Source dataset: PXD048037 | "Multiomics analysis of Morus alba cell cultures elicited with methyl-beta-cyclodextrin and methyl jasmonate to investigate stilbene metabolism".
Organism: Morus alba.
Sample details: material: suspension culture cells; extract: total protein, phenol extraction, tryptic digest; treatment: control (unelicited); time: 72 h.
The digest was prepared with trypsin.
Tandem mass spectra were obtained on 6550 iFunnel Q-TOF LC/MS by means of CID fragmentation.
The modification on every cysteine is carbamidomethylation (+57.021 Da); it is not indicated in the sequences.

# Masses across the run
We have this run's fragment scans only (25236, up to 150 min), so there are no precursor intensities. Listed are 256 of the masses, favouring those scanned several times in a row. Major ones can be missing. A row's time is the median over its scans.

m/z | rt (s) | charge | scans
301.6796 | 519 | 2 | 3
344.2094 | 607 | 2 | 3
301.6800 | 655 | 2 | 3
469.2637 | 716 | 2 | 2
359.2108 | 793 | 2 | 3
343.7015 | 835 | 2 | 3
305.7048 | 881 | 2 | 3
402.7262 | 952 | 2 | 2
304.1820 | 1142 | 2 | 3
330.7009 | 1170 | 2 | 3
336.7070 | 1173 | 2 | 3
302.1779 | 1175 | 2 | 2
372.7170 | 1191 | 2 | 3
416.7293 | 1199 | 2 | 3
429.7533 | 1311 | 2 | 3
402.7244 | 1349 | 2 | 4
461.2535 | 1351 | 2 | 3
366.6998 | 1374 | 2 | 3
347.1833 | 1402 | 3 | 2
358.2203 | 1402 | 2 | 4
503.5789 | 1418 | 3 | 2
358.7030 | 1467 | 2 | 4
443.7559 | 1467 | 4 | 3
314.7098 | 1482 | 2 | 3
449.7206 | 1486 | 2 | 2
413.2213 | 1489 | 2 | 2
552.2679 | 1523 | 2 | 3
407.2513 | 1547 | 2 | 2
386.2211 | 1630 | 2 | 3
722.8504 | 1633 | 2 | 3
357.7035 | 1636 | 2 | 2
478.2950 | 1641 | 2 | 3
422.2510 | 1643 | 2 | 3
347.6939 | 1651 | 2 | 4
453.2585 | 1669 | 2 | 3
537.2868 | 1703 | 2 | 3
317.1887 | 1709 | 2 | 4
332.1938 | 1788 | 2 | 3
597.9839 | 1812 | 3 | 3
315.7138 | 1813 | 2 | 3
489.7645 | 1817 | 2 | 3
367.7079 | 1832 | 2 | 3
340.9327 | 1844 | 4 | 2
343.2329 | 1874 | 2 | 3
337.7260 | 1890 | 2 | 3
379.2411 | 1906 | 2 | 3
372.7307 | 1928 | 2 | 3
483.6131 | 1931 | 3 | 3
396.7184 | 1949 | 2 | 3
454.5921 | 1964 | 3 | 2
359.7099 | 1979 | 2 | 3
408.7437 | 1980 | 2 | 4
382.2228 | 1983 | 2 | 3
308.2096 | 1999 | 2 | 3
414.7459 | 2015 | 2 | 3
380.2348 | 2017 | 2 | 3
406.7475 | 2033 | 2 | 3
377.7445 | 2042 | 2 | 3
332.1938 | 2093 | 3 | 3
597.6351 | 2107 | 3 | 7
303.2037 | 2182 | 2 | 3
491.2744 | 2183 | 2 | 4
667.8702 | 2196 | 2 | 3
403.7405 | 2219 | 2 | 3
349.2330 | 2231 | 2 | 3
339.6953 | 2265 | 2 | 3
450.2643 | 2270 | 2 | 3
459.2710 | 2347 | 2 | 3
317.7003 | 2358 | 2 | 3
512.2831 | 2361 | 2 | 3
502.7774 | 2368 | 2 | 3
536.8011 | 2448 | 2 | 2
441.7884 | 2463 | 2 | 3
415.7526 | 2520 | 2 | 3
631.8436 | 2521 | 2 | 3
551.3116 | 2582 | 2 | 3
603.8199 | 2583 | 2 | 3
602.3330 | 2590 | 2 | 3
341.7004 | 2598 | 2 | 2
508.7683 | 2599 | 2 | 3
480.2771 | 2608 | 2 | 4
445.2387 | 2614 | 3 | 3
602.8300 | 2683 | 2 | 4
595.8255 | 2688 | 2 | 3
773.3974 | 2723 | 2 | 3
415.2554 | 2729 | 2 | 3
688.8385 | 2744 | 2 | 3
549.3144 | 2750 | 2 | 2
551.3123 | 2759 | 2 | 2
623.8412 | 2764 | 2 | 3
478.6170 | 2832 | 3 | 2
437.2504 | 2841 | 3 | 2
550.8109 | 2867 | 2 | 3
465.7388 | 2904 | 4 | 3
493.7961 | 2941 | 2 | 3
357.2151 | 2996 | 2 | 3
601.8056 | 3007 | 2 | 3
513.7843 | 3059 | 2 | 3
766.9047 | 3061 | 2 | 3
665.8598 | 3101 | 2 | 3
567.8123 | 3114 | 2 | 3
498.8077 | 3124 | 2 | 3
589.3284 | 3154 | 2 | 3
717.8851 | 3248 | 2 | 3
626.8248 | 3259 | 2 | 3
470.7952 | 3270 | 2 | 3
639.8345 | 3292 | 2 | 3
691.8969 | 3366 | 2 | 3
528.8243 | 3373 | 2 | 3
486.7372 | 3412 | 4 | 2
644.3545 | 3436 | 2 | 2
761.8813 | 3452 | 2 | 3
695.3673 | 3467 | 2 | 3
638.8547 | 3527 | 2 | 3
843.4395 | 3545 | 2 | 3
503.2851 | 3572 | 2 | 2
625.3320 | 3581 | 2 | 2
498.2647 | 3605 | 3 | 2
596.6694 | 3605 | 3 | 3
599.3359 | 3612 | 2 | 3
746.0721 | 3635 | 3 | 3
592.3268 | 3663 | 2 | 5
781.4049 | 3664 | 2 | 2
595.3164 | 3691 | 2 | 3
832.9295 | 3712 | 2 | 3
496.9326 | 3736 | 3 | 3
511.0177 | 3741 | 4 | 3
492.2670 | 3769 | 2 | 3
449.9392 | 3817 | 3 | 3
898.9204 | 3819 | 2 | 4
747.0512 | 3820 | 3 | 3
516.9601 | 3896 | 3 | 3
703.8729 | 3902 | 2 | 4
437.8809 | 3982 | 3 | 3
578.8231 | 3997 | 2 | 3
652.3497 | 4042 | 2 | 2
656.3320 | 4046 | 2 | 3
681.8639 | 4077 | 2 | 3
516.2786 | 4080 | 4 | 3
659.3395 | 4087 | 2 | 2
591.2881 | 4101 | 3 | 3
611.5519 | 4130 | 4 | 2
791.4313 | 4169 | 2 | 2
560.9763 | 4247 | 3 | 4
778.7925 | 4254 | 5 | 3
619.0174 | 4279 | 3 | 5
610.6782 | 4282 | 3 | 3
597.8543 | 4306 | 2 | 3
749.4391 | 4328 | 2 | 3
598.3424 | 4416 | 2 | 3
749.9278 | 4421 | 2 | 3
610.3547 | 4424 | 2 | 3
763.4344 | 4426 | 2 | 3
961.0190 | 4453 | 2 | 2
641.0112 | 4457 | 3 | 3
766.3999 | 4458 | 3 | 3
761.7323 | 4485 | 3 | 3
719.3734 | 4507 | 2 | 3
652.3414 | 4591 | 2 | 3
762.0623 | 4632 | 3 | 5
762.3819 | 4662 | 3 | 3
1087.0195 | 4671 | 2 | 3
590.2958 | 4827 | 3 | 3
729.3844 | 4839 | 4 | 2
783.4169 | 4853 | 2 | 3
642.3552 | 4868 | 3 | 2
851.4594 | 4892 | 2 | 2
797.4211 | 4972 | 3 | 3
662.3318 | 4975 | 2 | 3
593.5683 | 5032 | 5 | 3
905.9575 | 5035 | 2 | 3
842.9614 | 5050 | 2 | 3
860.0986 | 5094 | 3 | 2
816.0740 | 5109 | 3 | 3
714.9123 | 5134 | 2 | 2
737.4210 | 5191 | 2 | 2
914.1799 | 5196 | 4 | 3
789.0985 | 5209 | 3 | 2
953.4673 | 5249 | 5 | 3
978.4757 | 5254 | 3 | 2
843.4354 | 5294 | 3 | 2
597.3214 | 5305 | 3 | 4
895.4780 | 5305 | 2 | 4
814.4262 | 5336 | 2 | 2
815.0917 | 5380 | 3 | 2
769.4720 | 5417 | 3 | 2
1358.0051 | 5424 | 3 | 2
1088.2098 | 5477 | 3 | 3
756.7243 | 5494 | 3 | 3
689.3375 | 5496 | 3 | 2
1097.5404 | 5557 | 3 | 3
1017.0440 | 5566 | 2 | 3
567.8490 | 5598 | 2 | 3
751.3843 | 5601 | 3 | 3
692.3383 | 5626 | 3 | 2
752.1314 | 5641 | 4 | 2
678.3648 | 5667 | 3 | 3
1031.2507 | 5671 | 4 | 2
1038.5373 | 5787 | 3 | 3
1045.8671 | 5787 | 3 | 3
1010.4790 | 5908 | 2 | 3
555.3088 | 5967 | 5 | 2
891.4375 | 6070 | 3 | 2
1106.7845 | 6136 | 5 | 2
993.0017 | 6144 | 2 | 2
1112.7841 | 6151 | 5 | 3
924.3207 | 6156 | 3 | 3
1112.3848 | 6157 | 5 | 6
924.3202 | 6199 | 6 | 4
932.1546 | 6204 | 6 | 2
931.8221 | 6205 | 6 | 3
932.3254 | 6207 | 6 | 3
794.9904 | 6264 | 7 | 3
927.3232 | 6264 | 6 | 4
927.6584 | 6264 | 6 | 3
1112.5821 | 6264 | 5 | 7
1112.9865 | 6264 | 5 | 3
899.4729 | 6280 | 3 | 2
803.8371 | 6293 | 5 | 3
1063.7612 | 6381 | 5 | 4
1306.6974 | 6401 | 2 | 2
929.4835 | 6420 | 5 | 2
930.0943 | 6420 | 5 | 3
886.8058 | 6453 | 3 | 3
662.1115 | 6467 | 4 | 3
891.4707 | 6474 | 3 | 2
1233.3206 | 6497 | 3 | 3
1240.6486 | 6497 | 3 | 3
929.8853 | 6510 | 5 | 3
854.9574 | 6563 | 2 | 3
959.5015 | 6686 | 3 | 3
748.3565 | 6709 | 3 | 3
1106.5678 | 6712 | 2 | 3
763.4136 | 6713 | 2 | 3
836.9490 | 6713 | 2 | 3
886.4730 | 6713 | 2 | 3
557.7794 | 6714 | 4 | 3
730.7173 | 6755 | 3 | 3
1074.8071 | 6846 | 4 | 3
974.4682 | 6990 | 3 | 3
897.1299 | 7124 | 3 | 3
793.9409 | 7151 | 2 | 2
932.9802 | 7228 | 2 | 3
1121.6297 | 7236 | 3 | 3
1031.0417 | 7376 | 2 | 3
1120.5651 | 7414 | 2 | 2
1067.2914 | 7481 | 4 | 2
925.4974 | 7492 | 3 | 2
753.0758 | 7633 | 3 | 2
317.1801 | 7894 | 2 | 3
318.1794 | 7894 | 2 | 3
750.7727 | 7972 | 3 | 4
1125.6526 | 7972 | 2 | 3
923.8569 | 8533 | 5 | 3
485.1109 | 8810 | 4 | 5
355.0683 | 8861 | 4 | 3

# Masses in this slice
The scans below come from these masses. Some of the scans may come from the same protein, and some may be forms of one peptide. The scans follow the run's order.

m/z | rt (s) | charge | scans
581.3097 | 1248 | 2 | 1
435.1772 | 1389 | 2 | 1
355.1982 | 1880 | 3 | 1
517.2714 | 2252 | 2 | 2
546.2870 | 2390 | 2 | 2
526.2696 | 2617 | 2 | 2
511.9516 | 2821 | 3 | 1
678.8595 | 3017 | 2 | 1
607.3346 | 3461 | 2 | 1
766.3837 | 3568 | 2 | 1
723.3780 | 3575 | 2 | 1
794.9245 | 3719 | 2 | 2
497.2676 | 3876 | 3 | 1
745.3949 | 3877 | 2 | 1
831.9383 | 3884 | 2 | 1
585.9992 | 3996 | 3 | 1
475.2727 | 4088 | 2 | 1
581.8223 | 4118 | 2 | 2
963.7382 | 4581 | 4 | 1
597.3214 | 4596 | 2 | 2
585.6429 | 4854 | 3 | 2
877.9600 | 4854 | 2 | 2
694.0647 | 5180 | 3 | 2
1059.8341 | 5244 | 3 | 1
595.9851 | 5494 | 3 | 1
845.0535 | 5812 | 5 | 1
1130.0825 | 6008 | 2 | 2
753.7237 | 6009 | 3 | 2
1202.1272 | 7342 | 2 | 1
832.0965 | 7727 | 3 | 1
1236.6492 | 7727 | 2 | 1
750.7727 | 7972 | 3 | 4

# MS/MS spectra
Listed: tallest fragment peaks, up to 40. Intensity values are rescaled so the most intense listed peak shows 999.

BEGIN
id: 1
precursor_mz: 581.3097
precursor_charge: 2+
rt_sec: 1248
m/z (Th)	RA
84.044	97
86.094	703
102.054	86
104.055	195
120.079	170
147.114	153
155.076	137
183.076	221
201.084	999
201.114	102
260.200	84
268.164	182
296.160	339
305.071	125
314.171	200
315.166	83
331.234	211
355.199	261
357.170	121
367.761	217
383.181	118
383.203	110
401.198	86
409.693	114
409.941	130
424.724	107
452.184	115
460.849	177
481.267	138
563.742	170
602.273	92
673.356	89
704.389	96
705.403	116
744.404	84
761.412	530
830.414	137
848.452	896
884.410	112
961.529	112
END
Annotation:
ion	m/z
y1	147.114
y2	260.200
y3	331.234
y7	704.389
y8	761.412
y9	848.452
y9²⁺	424.724
y10	961.529
y10²⁺	481.267
b2	201.084
b3	314.171
b4	401.198
b7	602.273
b2-H2O	183.076
b3-H2O	296.160
b10-H2O	884.410
a1	102.054
internal-ISGG	315.166
immonium E-H2O	84.044
immonium L/I	86.094
Candidates, best first:
#1 EAISGGSTQAIK	near certain

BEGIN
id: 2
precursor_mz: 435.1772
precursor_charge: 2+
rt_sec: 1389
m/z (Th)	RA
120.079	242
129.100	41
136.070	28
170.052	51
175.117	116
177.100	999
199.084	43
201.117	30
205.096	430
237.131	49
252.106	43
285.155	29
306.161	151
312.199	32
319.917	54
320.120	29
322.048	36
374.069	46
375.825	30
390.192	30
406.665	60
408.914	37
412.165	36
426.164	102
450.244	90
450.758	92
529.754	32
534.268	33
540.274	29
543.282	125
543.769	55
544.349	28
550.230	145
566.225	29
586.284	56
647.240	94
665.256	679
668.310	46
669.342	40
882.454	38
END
Annotation:
ion	m/z
y1	175.117
y2	306.161
y4	550.230
y5	665.256
y6²⁺	406.665
b2	205.096
b3	320.120
y5-H2O	647.240
a2	177.100
prec-H2O²⁺	426.164
immonium F	120.079
Candidates, best first:
#1 GFDDEMR	very likely

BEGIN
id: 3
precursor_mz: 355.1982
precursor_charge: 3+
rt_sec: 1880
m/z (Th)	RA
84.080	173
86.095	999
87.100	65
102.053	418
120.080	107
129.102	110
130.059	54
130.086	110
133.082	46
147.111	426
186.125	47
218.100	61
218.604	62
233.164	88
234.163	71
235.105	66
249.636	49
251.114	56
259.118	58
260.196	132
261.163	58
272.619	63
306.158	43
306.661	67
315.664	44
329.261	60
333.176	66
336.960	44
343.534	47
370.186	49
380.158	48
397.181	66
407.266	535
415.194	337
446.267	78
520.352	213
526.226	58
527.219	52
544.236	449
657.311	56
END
Annotation:
ion	m/z
y1	147.111
y2	260.196
y3	407.266
y4	520.352
b2	186.125
b4	415.194
b5	544.236
b5²⁺	272.619
b6	657.311
y1-H2O	129.102
y1-NH3	130.086
b4-H2O	397.181
b5-H2O	526.226
b5-NH3	527.219
immonium K-NH3	84.080
immonium L/I	86.095
immonium F	120.080
immonium L/I 13C	87.100
Candidates, best first:
#1 KGNDEIFIK	near certain

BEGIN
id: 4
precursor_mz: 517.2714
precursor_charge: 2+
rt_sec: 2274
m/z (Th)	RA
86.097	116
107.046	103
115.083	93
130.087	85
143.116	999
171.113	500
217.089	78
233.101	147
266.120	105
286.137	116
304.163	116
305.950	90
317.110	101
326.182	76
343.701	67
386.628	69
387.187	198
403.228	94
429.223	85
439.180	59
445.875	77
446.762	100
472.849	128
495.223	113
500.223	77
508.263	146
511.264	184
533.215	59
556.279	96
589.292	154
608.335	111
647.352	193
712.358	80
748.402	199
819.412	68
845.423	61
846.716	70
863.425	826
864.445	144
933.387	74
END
Annotation:
ion	m/z
y2	304.163
y3	403.228
y5	647.352
y6	748.402
y7	863.425
b2	171.113
b3	286.137
b4	387.187
y7-H2O	845.423
b5-H2O	500.223
b7-H2O	712.358
a2	143.116
prec-H2O²⁺	508.263
immonium L/I	86.097
Candidates, best first:
#1 AVDTMLVER	near certain

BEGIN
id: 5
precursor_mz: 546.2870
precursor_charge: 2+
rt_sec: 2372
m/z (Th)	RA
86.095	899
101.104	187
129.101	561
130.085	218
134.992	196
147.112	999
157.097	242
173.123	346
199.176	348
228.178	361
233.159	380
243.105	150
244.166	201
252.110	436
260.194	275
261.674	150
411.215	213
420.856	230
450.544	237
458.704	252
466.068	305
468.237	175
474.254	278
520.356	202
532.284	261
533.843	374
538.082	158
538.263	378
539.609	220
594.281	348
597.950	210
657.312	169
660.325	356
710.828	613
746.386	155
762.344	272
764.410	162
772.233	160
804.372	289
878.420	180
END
Compared with scan 3, this peptide measures about 27.99 Da heavier. Recurring here: that scan's y1, y2 and y4.
Annotation:
ion	m/z
y1	147.112
y2	260.194
y4	520.356
y6	764.410
y8²⁺	468.237
b1	157.097
y1-NH3	130.085
a1	129.101
immonium L/I	86.095
Candidates, best first:
#1 (fo)-KGNDEIFIK	toss-up
#2 K(fo)GNDEIFIK	long shot
Too few site-determining ions to place the modification firmly.

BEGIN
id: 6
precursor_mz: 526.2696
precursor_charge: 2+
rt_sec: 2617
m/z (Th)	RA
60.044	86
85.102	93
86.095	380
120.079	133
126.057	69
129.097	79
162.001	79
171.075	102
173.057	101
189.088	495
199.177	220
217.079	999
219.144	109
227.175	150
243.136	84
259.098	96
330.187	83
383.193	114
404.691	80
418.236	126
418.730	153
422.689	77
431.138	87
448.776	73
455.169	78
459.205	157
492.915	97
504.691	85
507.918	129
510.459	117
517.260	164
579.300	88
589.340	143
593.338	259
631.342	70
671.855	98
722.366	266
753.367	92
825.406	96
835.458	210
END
Annotation:
ion	m/z
y5	593.338
y6	722.366
y7	835.458
y7²⁺	418.236
b2	217.079
b4	459.205
a1	60.044
a2	189.088
prec-H2O²⁺	517.260
immonium L/I	86.095
immonium F	120.079
Candidates, best first:
#1 SELEAEFVK	very likely

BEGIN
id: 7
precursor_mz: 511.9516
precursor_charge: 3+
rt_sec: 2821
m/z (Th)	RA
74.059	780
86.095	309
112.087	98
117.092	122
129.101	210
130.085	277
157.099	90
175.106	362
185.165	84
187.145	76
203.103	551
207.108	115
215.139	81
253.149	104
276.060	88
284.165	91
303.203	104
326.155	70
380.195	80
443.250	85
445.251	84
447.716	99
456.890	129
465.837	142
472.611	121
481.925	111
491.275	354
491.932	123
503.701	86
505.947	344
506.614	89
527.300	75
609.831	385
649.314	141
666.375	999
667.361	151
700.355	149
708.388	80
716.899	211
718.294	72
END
Annotation:
ion	m/z
y1²⁺	74.059
y3	303.203
y8²⁺	445.251
y11²⁺	609.831
y12²⁺	666.375
y13²⁺	716.899
b2	203.103
y1-NH3	130.085
y7-NH3²⁺	380.195
y13-NH3²⁺	708.388
a2	175.106
prec-H2O³⁺	505.947
internal-GV	157.099
internal-TI-CO	187.145
internal-TI	215.139
internal-ITEV	443.250
immonium L/I	86.095
Candidates, best first:
#1 TTITEVIKTEDGVK	very likely

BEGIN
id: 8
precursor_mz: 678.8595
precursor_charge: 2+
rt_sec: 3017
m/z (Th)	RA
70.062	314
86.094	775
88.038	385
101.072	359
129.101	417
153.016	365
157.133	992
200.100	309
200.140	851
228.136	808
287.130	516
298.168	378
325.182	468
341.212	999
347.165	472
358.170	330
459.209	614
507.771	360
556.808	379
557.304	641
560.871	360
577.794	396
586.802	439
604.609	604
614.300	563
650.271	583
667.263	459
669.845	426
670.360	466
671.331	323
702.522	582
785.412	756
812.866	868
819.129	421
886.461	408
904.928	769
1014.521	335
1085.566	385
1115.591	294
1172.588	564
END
Annotation:
ion	m/z
y3	347.165
y7	785.412
y8	886.461
y9	1014.521
y9²⁺	507.771
y10	1085.566
y11	1172.588
y11²⁺	586.802
y6-H2O	670.360
y6-NH3	671.331
y11-H2O²⁺	577.794
b4-H2O	325.182
a2	157.133
prec-H2O²⁺	669.845
immonium P	70.062
immonium L/I	86.094
immonium Q	101.072
Candidates, best first:
#1 AISAQTPDILGDR	near certain

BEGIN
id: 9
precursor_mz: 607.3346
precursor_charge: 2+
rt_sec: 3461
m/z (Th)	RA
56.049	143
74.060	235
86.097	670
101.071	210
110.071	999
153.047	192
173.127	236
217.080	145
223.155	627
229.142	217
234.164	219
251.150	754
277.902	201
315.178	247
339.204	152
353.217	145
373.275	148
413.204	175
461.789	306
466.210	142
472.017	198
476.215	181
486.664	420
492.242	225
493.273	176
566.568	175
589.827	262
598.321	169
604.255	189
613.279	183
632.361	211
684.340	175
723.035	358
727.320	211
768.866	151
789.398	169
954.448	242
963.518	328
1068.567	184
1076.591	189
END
Annotation:
ion	m/z
y3	373.275
y9	963.518
y10	1076.591
b2	251.150
b6	613.279
a2	223.155
prec-H2O²⁺	598.321
immonium L/I	86.097
immonium H	110.071
Candidates, best first:
#1 HLSSMGLDLIK	very likely

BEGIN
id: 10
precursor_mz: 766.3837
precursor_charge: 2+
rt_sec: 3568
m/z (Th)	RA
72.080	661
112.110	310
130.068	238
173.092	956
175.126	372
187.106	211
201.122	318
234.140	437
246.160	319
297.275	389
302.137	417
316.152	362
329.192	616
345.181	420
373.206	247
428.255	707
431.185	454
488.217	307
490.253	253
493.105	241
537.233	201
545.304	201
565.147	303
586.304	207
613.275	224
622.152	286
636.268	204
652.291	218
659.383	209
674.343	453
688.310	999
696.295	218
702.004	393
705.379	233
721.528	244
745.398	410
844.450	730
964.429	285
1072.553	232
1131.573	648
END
Annotation:
ion	m/z
y2	246.160
y5	545.304
y6	674.343
y7	745.398
y8	844.450
y10	1072.553
b4	345.181
b7	688.310
internal-VSD	302.137
immonium V	72.080
Candidates, best first:
#1 SAVSDEVVAEVEAAR	near certain

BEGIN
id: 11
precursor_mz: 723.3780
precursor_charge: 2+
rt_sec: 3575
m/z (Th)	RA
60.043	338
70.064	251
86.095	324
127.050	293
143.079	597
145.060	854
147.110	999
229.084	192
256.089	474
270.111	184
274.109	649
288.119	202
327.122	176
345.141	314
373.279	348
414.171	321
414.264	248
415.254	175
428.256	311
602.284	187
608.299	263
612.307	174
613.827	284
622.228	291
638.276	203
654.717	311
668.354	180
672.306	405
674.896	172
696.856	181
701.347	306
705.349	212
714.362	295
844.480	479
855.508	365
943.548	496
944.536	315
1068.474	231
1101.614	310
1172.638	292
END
Annotation:
ion	m/z
y1	147.110
y3	373.279
y7	844.480
y8	943.548
y10	1101.614
y11	1172.638
b2	145.060
b4	345.141
b7	602.284
b2-H2O	127.050
b3-H2O	256.089
prec-H2O²⁺	714.362
internal-SEA	288.119
immonium S	60.043
immonium L/I	86.095
Candidates, best first:
#1 GSEASAVDQLDLIK	near certain

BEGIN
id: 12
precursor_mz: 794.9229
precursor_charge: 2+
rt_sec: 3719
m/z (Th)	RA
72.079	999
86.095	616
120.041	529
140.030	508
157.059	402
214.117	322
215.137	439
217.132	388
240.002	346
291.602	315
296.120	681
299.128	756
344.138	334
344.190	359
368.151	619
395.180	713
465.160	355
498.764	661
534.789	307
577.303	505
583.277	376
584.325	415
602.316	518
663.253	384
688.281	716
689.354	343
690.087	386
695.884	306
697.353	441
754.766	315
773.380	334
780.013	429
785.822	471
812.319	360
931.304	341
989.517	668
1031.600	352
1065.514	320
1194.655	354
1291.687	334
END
Annotation: no assignments
Candidates, best first: no reliable match

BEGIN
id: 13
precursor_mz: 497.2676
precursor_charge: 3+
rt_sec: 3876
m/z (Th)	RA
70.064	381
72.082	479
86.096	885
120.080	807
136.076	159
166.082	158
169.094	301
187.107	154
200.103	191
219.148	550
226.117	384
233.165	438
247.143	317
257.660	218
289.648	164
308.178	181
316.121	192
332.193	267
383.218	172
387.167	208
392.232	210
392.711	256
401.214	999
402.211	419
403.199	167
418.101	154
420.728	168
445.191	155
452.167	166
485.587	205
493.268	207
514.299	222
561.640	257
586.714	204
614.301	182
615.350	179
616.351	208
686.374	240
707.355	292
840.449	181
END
Annotation:
ion	m/z
y3	401.214
y4	514.299
y5	615.350
y5²⁺	308.178
y6	686.374
y8	840.449
y8²⁺	420.728
b2	247.143
b7	707.355
y7-H2O²⁺	383.218
a2	219.148
internal-AAG	200.103
internal-AGP	226.117
immonium P	70.064
immonium V	72.082
immonium L/I	86.096
immonium F	120.080
Candidates, best first:
#1 VFNFAAGPATLPER	near certain

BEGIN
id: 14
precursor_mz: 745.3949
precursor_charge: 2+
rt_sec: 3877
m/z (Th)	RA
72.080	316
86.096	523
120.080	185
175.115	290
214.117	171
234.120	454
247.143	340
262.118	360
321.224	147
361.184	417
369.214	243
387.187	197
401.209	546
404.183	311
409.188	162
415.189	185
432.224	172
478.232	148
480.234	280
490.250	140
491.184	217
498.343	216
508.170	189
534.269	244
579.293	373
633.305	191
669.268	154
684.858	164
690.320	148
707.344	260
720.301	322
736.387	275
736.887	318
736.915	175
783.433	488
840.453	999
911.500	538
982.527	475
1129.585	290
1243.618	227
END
Same neutral mass as scan 13, at another charge and at about the same time. Shared peaks include that scan's b2, b7, y3 and y8.
Annotation:
ion	m/z
y3	401.209
y7	783.433
y8	840.453
y9	911.500
y10	982.527
y11	1129.585
b2	247.143
b3	361.184
b5	579.293
b7	707.344
b4-H2O	490.250
b6-NH3	633.305
b7-NH3	690.320
prec-H2O²⁺	736.387
prec-NH3²⁺	736.887
internal-FN	262.118
internal-FNF	409.188
immonium V	72.080
immonium L/I	86.096
immonium F	120.080
Candidates, best first:
#1 VFNFAAGPATLPER	near certain

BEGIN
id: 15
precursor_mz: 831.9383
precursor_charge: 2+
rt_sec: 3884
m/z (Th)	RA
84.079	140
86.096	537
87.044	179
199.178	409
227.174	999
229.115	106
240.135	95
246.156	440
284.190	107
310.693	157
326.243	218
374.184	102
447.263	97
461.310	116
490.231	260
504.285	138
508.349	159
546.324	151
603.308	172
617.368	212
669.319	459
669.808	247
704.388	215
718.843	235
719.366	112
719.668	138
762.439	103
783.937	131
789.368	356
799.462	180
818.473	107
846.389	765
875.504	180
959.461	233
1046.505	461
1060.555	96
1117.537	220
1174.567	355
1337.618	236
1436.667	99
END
Annotation:
ion	m/z
y2	246.156
y4	490.231
y5	603.308
y7	789.368
y8	846.389
y9	959.461
y10	1046.505
y11	1117.537
y12	1174.567
y13	1337.618
y13²⁺	669.319
y14	1436.667
y14²⁺	718.843
b2	227.174
b3	326.243
b5	546.324
b6	617.368
b7	704.388
b11	1060.555
b8-H2O	799.462
a2	199.178
immonium L/I	86.096
Candidates, best first:
#1 ILVYGASLGGEIEDAR	near certain

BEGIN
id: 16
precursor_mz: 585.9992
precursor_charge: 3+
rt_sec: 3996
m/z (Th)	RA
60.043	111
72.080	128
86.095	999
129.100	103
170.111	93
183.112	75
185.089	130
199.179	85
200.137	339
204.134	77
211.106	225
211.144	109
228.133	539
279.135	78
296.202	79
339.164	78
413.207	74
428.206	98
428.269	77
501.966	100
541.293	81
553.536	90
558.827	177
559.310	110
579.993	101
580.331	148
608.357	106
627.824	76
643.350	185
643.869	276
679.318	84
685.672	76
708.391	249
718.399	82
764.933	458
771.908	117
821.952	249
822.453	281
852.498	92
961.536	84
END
Annotation:
ion	m/z
y7	718.399
y12²⁺	608.357
y13²⁺	643.869
y14²⁺	708.391
y15²⁺	764.933
y16²⁺	821.952
b2	228.133
b5	541.293
b2-NH3	211.106
a2	200.137
prec-H2O³⁺	579.993
prec-NH3³⁺	580.331
immonium V	72.080
immonium L/I	86.095
y16²⁺ 13C	822.453
Candidates, best first:
#1 LNLEAVGVELDKTGAVK	very likely

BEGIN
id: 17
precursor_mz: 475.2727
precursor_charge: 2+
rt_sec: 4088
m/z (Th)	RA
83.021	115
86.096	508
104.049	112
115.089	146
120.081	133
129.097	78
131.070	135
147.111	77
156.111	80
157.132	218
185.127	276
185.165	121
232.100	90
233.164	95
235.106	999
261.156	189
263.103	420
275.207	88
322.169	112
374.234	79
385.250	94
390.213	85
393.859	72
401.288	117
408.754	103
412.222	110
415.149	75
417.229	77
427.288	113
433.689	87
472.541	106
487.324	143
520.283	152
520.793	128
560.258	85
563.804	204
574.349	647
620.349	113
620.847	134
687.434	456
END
Annotation:
ion	m/z
y1	147.111
y2	261.156
y3	374.234
y4	487.324
y5	574.349
y6	687.434
b2	263.103
y7-H2O²⁺	408.754
a2	235.106
internal-LSII	427.288
immonium L/I	86.096
immonium F	120.081
Candidates, best first:
#1 DFLSIINK	near certain

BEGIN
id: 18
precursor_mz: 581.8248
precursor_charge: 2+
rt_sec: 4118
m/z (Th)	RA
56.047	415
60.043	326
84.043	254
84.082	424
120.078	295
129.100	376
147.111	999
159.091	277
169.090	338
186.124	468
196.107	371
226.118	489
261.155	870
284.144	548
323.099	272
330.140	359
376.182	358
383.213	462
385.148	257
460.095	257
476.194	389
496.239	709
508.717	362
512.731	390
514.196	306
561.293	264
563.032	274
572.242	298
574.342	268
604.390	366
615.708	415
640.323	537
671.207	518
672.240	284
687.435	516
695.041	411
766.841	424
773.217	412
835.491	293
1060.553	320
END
Annotation: no assignments
Candidates, best first: no reliable match

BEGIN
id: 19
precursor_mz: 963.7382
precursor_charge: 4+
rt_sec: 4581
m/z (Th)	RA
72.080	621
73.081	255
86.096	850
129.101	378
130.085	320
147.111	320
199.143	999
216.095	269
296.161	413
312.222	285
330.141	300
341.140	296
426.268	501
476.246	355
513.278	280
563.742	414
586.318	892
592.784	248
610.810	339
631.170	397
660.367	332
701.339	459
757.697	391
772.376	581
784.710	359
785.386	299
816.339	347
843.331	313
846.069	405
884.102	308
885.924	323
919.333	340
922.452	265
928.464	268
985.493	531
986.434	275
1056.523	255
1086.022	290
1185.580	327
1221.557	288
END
Annotation:
ion	m/z
y1	147.111
y5	586.318
y6	701.339
y7	772.376
y9	985.493
y10	1056.523
y11²⁺	592.784
y34⁴⁺	885.924
b2	199.143
b3	312.222
b4	426.268
b6	660.367
b18²⁺	928.464
y1-H2O	129.101
y1-NH3	130.085
internal-NT	216.095
immonium V	72.080
immonium L/I	86.096
Candidates, best first:
#1 VVINYASSSVQADHLAAELNTNAVTVQANVADPDQVK	very likely

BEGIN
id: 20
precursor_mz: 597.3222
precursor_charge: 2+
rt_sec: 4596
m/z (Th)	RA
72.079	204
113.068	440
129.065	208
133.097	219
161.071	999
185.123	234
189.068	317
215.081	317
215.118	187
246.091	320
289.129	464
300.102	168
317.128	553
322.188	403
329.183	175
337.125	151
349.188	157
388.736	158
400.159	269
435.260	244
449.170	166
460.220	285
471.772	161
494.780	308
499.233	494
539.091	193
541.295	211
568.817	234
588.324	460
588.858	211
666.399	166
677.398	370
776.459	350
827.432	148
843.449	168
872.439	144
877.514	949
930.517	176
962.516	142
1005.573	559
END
Annotation:
ion	m/z
y2	322.188
y5	677.398
y6	776.459
y6²⁺	388.736
y7	877.514
y9	1005.573
b2	189.068
b3	246.091
b4	317.128
y9-NH3²⁺	494.780
b6-H2O	499.233
internal-GA	129.065
internal-GATV	329.183
immonium V	72.079
Candidates, best first:
#1 GMGATVELLFR	near certain

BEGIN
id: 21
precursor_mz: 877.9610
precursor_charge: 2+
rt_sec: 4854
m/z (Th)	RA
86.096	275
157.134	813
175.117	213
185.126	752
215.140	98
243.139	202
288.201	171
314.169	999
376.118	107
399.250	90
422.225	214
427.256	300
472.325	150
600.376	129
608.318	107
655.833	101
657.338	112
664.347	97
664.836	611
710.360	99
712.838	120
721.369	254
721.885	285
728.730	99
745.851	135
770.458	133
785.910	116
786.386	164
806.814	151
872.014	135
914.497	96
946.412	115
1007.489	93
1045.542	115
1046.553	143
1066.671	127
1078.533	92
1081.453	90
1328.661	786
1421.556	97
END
Annotation:
ion	m/z
y1	175.117
y2	288.201
y4	472.325
y6	600.376
y9	914.497
y10	1045.542
y13	1328.661
y13²⁺	664.836
y14²⁺	721.369
y15²⁺	785.910
b2	185.126
b3	314.169
b4	427.256
b7	710.360
y13-H2O²⁺	655.833
a2	157.134
immonium L/I	86.096
y10 13C	1046.553
Candidates, best first:
#1 AIELPDAMENAGAALIR	near certain

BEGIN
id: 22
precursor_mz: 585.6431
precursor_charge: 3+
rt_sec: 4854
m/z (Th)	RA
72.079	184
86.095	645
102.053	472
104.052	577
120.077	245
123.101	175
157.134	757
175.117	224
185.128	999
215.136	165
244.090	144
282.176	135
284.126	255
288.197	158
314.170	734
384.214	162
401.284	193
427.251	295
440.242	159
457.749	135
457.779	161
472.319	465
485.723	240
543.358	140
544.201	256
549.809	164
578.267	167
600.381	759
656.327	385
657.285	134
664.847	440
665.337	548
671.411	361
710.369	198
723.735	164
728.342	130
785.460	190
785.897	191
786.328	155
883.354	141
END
Same neutral mass as scan 21, at another charge and at about the same time. The peaks in common include that scan's b4, b7, y1, y2, y4, y6, y13²⁺ and y15²⁺.
Annotation:
ion	m/z
y1	175.117
y2	288.197
y3	401.284
y4	472.319
y5	543.358
y6	600.381
y7	671.411
y8	785.460
y9²⁺	457.749
y13²⁺	664.847
y15²⁺	785.897
b2	185.128
b3	314.170
b4	427.251
b7	710.369
y13-NH3²⁺	656.327
a2	157.134
internal-EN	244.090
internal-PDAME	544.201
immonium L/I	86.095
immonium E	102.053
immonium M	104.052
Candidates, best first:
#1 AIELPDAMENAGAALIR	near certain

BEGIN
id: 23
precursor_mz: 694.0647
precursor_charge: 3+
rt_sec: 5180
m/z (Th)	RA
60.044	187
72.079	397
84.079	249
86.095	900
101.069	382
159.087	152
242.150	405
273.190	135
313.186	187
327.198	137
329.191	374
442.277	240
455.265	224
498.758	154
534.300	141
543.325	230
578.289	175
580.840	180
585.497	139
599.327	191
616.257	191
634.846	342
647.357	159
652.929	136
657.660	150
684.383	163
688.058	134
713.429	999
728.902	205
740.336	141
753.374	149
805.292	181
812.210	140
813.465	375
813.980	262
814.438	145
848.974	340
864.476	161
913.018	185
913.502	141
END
Annotation:
ion	m/z
y3	329.191
y4	442.277
y5	543.325
y7	713.429
y16²⁺	813.465
y17²⁺	848.974
y18²⁺	913.018
b5	455.265
b12²⁺	599.327
b13²⁺	634.846
b14²⁺	684.383
prec-H2O³⁺	688.058
internal-LQ	242.150
internal-ALQ	313.186
immonium V	72.079
immonium L/I	86.095
Candidates, best first:
#1 AALQAGIDKLTDAVGLTLGPR	very likely

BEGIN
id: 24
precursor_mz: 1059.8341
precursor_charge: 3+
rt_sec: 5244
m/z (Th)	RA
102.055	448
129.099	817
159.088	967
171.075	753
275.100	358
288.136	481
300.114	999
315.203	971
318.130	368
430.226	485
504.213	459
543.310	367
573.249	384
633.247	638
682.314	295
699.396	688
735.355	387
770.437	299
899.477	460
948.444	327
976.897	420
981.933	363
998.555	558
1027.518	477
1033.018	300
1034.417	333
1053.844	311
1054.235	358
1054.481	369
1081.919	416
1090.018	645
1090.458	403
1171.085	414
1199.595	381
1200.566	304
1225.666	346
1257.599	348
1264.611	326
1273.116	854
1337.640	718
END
Annotation:
ion	m/z
y3	315.203
y4	430.226
y5	543.310
y7	699.396
y8	770.437
y9	899.477
y10	998.555
y12	1225.666
y21²⁺	1171.085
y22²⁺	1199.595
y23²⁺	1273.116
y24²⁺	1337.640
b3	318.130
b4	504.213
b5	633.247
b16²⁺	976.897
b18²⁺	1090.458
y23-NH3²⁺	1264.611
b2-H2O	171.075
b3-H2O	300.114
prec-H2O³⁺	1053.844
immonium E	102.055
Candidates, best first:
#1 TSEWEFGYNAMTDKYENLVEAGVIDPAK	very likely

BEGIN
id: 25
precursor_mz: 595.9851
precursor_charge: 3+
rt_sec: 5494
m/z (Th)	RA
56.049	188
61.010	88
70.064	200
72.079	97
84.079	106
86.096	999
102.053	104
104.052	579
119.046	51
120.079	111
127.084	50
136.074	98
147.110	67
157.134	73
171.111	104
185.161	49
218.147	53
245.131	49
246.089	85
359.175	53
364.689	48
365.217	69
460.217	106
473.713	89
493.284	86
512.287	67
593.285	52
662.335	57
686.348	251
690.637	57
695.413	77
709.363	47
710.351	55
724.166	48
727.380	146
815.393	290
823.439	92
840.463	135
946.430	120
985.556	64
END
Annotation:
ion	m/z
y2	218.147
y3	365.217
y6	686.348
y7	815.393
immonium P	70.064
immonium V	72.079
immonium K-NH3	84.079
immonium L/I	86.096
immonium M	104.052
immonium F	120.079
immonium Y	136.074
Candidates, best first:
#1 INLTPVALM(ox)EGTYFAK via the M+2 peak	toss-up

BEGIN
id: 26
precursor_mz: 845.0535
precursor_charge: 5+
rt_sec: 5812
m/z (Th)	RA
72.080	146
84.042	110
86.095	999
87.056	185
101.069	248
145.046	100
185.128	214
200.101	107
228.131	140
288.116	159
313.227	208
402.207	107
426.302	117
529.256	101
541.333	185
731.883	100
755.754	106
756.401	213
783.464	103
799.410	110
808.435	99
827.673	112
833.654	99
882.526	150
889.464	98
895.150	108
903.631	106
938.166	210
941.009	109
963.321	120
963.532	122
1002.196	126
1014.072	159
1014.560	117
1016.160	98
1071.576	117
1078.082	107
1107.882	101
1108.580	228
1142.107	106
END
Annotation:
ion	m/z
y18²⁺	963.532
y19²⁺	1014.072
y20²⁺	1078.082
y21²⁺	1142.107
y25³⁺	895.150
b2	185.128
b6	541.333
b8	783.464
b9	882.526
b11-H2O	1108.580
internal-SEA	288.116
immonium V	72.080
immonium L/I	86.095
immonium N	87.056
immonium Q	101.069
Candidates, best first:
#1 IAGVLSLEVEDGNLQSEALQQTGSQLAMHVVAAKPQFLTK	toss-up

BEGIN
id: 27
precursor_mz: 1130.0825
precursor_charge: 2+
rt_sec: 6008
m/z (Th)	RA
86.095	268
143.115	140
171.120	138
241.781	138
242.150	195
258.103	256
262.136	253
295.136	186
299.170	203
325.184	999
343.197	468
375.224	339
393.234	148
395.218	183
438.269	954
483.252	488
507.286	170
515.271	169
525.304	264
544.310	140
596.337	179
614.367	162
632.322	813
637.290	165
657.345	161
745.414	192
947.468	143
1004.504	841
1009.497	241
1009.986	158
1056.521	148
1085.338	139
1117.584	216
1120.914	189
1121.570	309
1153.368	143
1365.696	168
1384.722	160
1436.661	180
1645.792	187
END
Annotation:
ion	m/z
y2	262.136
y3	375.224
y6	632.322
y7	745.414
y9	947.468
y10	1004.504
y11	1117.584
y16	1645.792
y20²⁺	1009.497
b3	242.150
b4	343.197
b4-H2O	325.184
b5-H2O	438.269
b6-H2O	525.304
b7-H2O	596.337
b15-H2O	1365.696
a2	143.115
prec-NH3²⁺	1121.570
immonium L/I	86.095
Candidates, best first:
#1 AVATISAGNDELIGAMIADAIDK	very likely

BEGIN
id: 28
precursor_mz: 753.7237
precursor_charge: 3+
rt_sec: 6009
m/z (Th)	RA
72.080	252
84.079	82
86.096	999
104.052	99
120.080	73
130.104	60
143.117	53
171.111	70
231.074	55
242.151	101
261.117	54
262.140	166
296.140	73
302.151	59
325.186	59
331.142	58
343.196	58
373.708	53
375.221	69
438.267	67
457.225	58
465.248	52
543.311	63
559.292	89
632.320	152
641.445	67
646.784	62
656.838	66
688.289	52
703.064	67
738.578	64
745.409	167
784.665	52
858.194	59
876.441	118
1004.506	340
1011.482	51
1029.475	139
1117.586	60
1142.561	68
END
Same neutral mass as scan 27, at another charge and at about the same time. Shared peaks include scan 27's b3, b4, y2, y3, y6, y7, y10 and y11.
Annotation:
ion	m/z
y2	262.140
y3	375.221
y6	632.320
y7	745.409
y8	876.441
y10	1004.506
y11	1117.586
y11²⁺	559.292
b2	171.111
b3	242.151
b4	343.196
b6	543.311
b11	1029.475
b12	1142.561
y9-H2O²⁺	465.248
b4-H2O	325.186
b5-H2O	438.267
b11-H2O	1011.482
a2	143.117
immonium V	72.080
immonium K-NH3	84.079
immonium L/I	86.096
immonium M	104.052
Candidates, best first:
#1 AVATISAGNDELIGAMIADAIDK	near certain

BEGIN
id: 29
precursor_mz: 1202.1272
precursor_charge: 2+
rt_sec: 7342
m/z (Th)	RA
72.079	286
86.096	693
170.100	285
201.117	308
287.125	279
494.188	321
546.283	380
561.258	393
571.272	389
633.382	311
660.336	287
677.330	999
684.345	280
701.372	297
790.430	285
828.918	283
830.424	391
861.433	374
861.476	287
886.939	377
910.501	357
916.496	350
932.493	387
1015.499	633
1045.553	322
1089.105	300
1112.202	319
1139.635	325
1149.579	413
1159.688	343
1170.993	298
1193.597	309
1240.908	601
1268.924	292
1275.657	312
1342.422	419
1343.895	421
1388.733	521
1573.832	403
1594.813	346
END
Annotation:
ion	m/z
y5	546.283
y6	677.330
y8	861.433
y9	932.493
y10	1045.553
y12	1275.657
y13	1388.733
y15	1573.832
b8	830.424
b10	1015.499
b6-H2O	571.272
b7-H2O	684.345
prec-NH3²⁺	1193.597
immonium V	72.079
immonium L/I	86.096
Candidates, best first:
#1 LSGETTIQNAITELAAIMGENVK	very likely

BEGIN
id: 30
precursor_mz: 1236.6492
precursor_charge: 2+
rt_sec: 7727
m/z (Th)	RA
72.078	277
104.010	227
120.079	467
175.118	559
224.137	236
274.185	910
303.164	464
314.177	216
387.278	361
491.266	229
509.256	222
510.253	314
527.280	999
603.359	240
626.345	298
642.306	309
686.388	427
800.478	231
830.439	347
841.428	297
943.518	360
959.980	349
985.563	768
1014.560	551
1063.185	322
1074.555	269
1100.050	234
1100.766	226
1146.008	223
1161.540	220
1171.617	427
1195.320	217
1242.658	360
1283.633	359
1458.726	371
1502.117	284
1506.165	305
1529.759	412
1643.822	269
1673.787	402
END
Annotation:
ion	m/z
y1	175.118
y2	274.185
y3	387.278
y6	686.388
y8	985.563
y10	1171.617
y11	1242.658
y13	1458.726
y14	1529.759
b5	527.280
b6	626.345
b8	830.439
b9	943.518
b10	1014.560
b16	1673.787
b5-NH3	510.253
b13-H2O	1283.633
immonium V	72.078
immonium F	120.079
Candidates, best first:
#1 DVAQLVGFLATDAGEWINGQIVR	near certain

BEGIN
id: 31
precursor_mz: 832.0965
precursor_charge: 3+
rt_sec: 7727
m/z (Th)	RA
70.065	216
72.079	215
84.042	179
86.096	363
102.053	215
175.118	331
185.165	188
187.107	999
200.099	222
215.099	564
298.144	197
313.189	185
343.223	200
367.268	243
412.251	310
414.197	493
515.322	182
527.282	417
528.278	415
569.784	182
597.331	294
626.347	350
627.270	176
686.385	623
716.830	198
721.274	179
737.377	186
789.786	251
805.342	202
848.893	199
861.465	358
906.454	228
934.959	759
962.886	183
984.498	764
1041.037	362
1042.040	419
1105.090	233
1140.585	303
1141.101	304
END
Annotation:
ion	m/z
y1	175.118
y4	515.322
y6	686.385
y16²⁺	906.454
y17²⁺	934.959
y18²⁺	984.498
y19²⁺	1041.037
y20²⁺	1105.090
y21²⁺	1140.585
b2	215.099
b4	414.197
b5	527.282
b6	626.347
a2	187.107
internal-VAQL	412.251
immonium V	72.079
immonium L/I	86.096
immonium E	102.053
Candidates, best first:
#1 DVAQLVGFLATDAGEWINGQIVR with a sodium ion in place of a proton (+21.982 Da) (unlocalised)	toss-up

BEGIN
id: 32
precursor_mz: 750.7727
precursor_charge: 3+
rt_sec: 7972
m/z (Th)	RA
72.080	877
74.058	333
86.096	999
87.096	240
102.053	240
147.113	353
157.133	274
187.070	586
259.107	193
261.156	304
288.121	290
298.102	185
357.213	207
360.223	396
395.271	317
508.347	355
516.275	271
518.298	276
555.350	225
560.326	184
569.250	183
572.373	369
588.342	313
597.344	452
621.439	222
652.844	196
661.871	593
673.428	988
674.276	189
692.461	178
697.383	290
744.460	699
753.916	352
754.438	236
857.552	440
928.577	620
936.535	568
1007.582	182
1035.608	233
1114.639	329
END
Annotation:
ion	m/z
y1	147.113
y2	261.156
y3	360.223
y5	572.373
y6	673.428
y7	744.460
y8	857.552
y9	928.577
y11	1114.639
b4	395.271
b5	508.347
b6	621.439
b9	936.535
b10	1035.608
y5-NH3	555.350
internal-GE	187.070
internal-TGE	288.121
internal-ALAT	357.213
immonium V	72.080
immonium L/I	86.096
immonium E	102.053
Candidates, best first:
#1 APLLIIGED(me)VTGEALATLVVNK	toss-up
#2 APLLIIGE(me)DVTGEALATLVVNK	long shot
Too few site-determining ions to place the modification firmly.

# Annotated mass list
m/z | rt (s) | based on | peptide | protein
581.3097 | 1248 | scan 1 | EAISGGSTQAIK | Stromal 70 kDa heat shock-related protein (W9R0D5)
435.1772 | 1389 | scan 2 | GFDDEMR | Glutathione reductase (A0A6G8IU05)
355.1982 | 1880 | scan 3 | KGNDEIFIK | Hyaluronan/mRNA-binding protein domain-containing protein (W9RPW5)
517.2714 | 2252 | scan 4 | AVDTMLVER | phosphoribosylamine--glycine ligase (W9R8C0)
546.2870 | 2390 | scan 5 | (fo)-KGNDEIFIK (site uncertain) | Hyaluronan/mRNA-binding protein domain-containing protein (W9RPW5)
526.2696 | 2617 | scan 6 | SELEAEFVK | Phosphoserine aminotransferase (W9SMR2)
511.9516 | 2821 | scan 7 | TTITEVIKTEDGVK | Glutathione reductase (A0A6G8IU05)
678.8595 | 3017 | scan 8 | AISAQTPDILGDR | T-complex protein 1 subunit alpha (W9R3R8)
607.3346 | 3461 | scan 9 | HLSSMGLDLIK | T-complex protein 1 subunit alpha (W9R3R8)
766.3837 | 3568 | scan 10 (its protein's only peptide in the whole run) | SAVSDEVVAEVEAAR | Interactor of constitutive active ROPs 3 (W9RVZ4) (rests on one peptide)
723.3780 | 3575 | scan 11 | GSEASAVDQLDLIK | EFTS
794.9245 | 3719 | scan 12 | unknown | -
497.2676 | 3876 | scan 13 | VFNFAAGPATLPER | Phosphoserine aminotransferase (W9SMR2)
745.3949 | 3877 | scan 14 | VFNFAAGPATLPER | Phosphoserine aminotransferase (W9SMR2)
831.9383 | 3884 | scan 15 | ILVYGASLGGEIEDAR | Glutathione reductase (A0A6G8IU05)
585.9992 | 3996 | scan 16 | LNLEAVGVELDKTGAVK | Glutathione reductase (A0A6G8IU05)
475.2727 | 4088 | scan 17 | DFLSIINK | Phosphoserine aminotransferase (W9SMR2)
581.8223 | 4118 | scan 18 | unknown | -
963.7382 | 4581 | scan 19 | VVINYASSSVQADHLAAELNTNAVTVQANVADPDQVK | fructose-bisphosphate aldolase (W9RFS1)
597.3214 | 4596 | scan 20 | GMGATVELLFR | Glutathione reductase (A0A6G8IU05)
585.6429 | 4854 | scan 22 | AIELPDAMENAGAALIR | RuBisCO large subunit-binding protein subunit alpha (W9SAI5)
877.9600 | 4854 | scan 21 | AIELPDAMENAGAALIR | RuBisCO large subunit-binding protein subunit alpha (W9SAI5)
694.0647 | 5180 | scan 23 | AALQAGIDKLTDAVGLTLGPR | RuBisCO large subunit-binding protein subunit alpha (W9SAI5)
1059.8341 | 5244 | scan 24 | TSEWEFGYNAMTDKYENLVEAGVIDPAK | RuBisCO large subunit-binding protein subunit alpha (W9SAI5)
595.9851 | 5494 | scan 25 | INLTPVALM(ox)EGTYFAK via the M+2 peak (only a guess) | a variant or close relative of Glutathione reductase (A0A6G8IU05), if the peptide is right
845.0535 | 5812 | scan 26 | IAGVLSLEVEDGNLQSEALQQTGSQLAMHVVAAKPQFLTK (uncertain) | EFTS, if the peptide is right
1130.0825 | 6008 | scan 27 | AVATISAGNDELIGAMIADAIDK | RuBisCO large subunit-binding protein subunit alpha (W9SAI5)
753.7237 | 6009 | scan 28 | AVATISAGNDELIGAMIADAIDK | RuBisCO large subunit-binding protein subunit alpha (W9SAI5)
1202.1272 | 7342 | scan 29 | LSGETTIQNAITELAAIMGENVK | EFTS
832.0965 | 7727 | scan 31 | DVAQLVGFLATDAGEWINGQIVR + a sodium ion in place of a proton (+21.982 Da) (site open) (only a guess) | fructose-bisphosphate aldolase (W9RFS1), if the peptide is right
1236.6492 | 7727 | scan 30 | DVAQLVGFLATDAGEWINGQIVR | fructose-bisphosphate aldolase (W9RFS1)
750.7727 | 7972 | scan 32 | APLLIIGED(me)VTGEALATLVVNK (site uncertain) | RuBisCO large subunit-binding protein subunit alpha (W9SAI5)

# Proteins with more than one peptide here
- Scans 2, 7, 15, 16 and 20: 5 peptides of Glutathione reductase (GR, A0A6G8IU05, Morus alba). These scans cover residues 80-95, 221-231, 238-244, 262-275 and 302-318 of its 496 residues. Scan 25 may belong here too.
- Scans 6, 13, 14 and 17: 3 peptides of Phosphoserine aminotransferase (L484_026578, W9SMR2, Morus notabilis). These scans cover residues 65-78, 106-113 and 367-375 of its 422 residues.
- Scans 8 and 9: 2 peptides of T-complex protein 1 subunit alpha (L484_021782, W9R3R8, Morus notabilis). These scans cover residues 2-14 and 497-507 of its 557 residues.
- Scans 11 and 29: 2 peptides of Elongation factor Ts, mitochondrial (EFTS, W9S906, Morus notabilis). These scans cover residues 69-82 and 205-227 of its 386 residues. Scan 26 may belong here too.
- Scans 19 and 30: 2 peptides of fructose-bisphosphate aldolase (L484_022958, W9RFS1, Morus notabilis). These scans cover residues 37-73 and 224-246 of its 595 residues. Scan 31 may belong here too.
- Scans 21, 22, 23, 24, 27, 28 and 32: 5 peptides of RuBisCO large subunit-binding protein subunit alpha (L484_007494, W9SAI5, Morus notabilis). These scans cover residues 58-78, 102-118, 189-211, 288-309 and 516-543 of its 585 residues.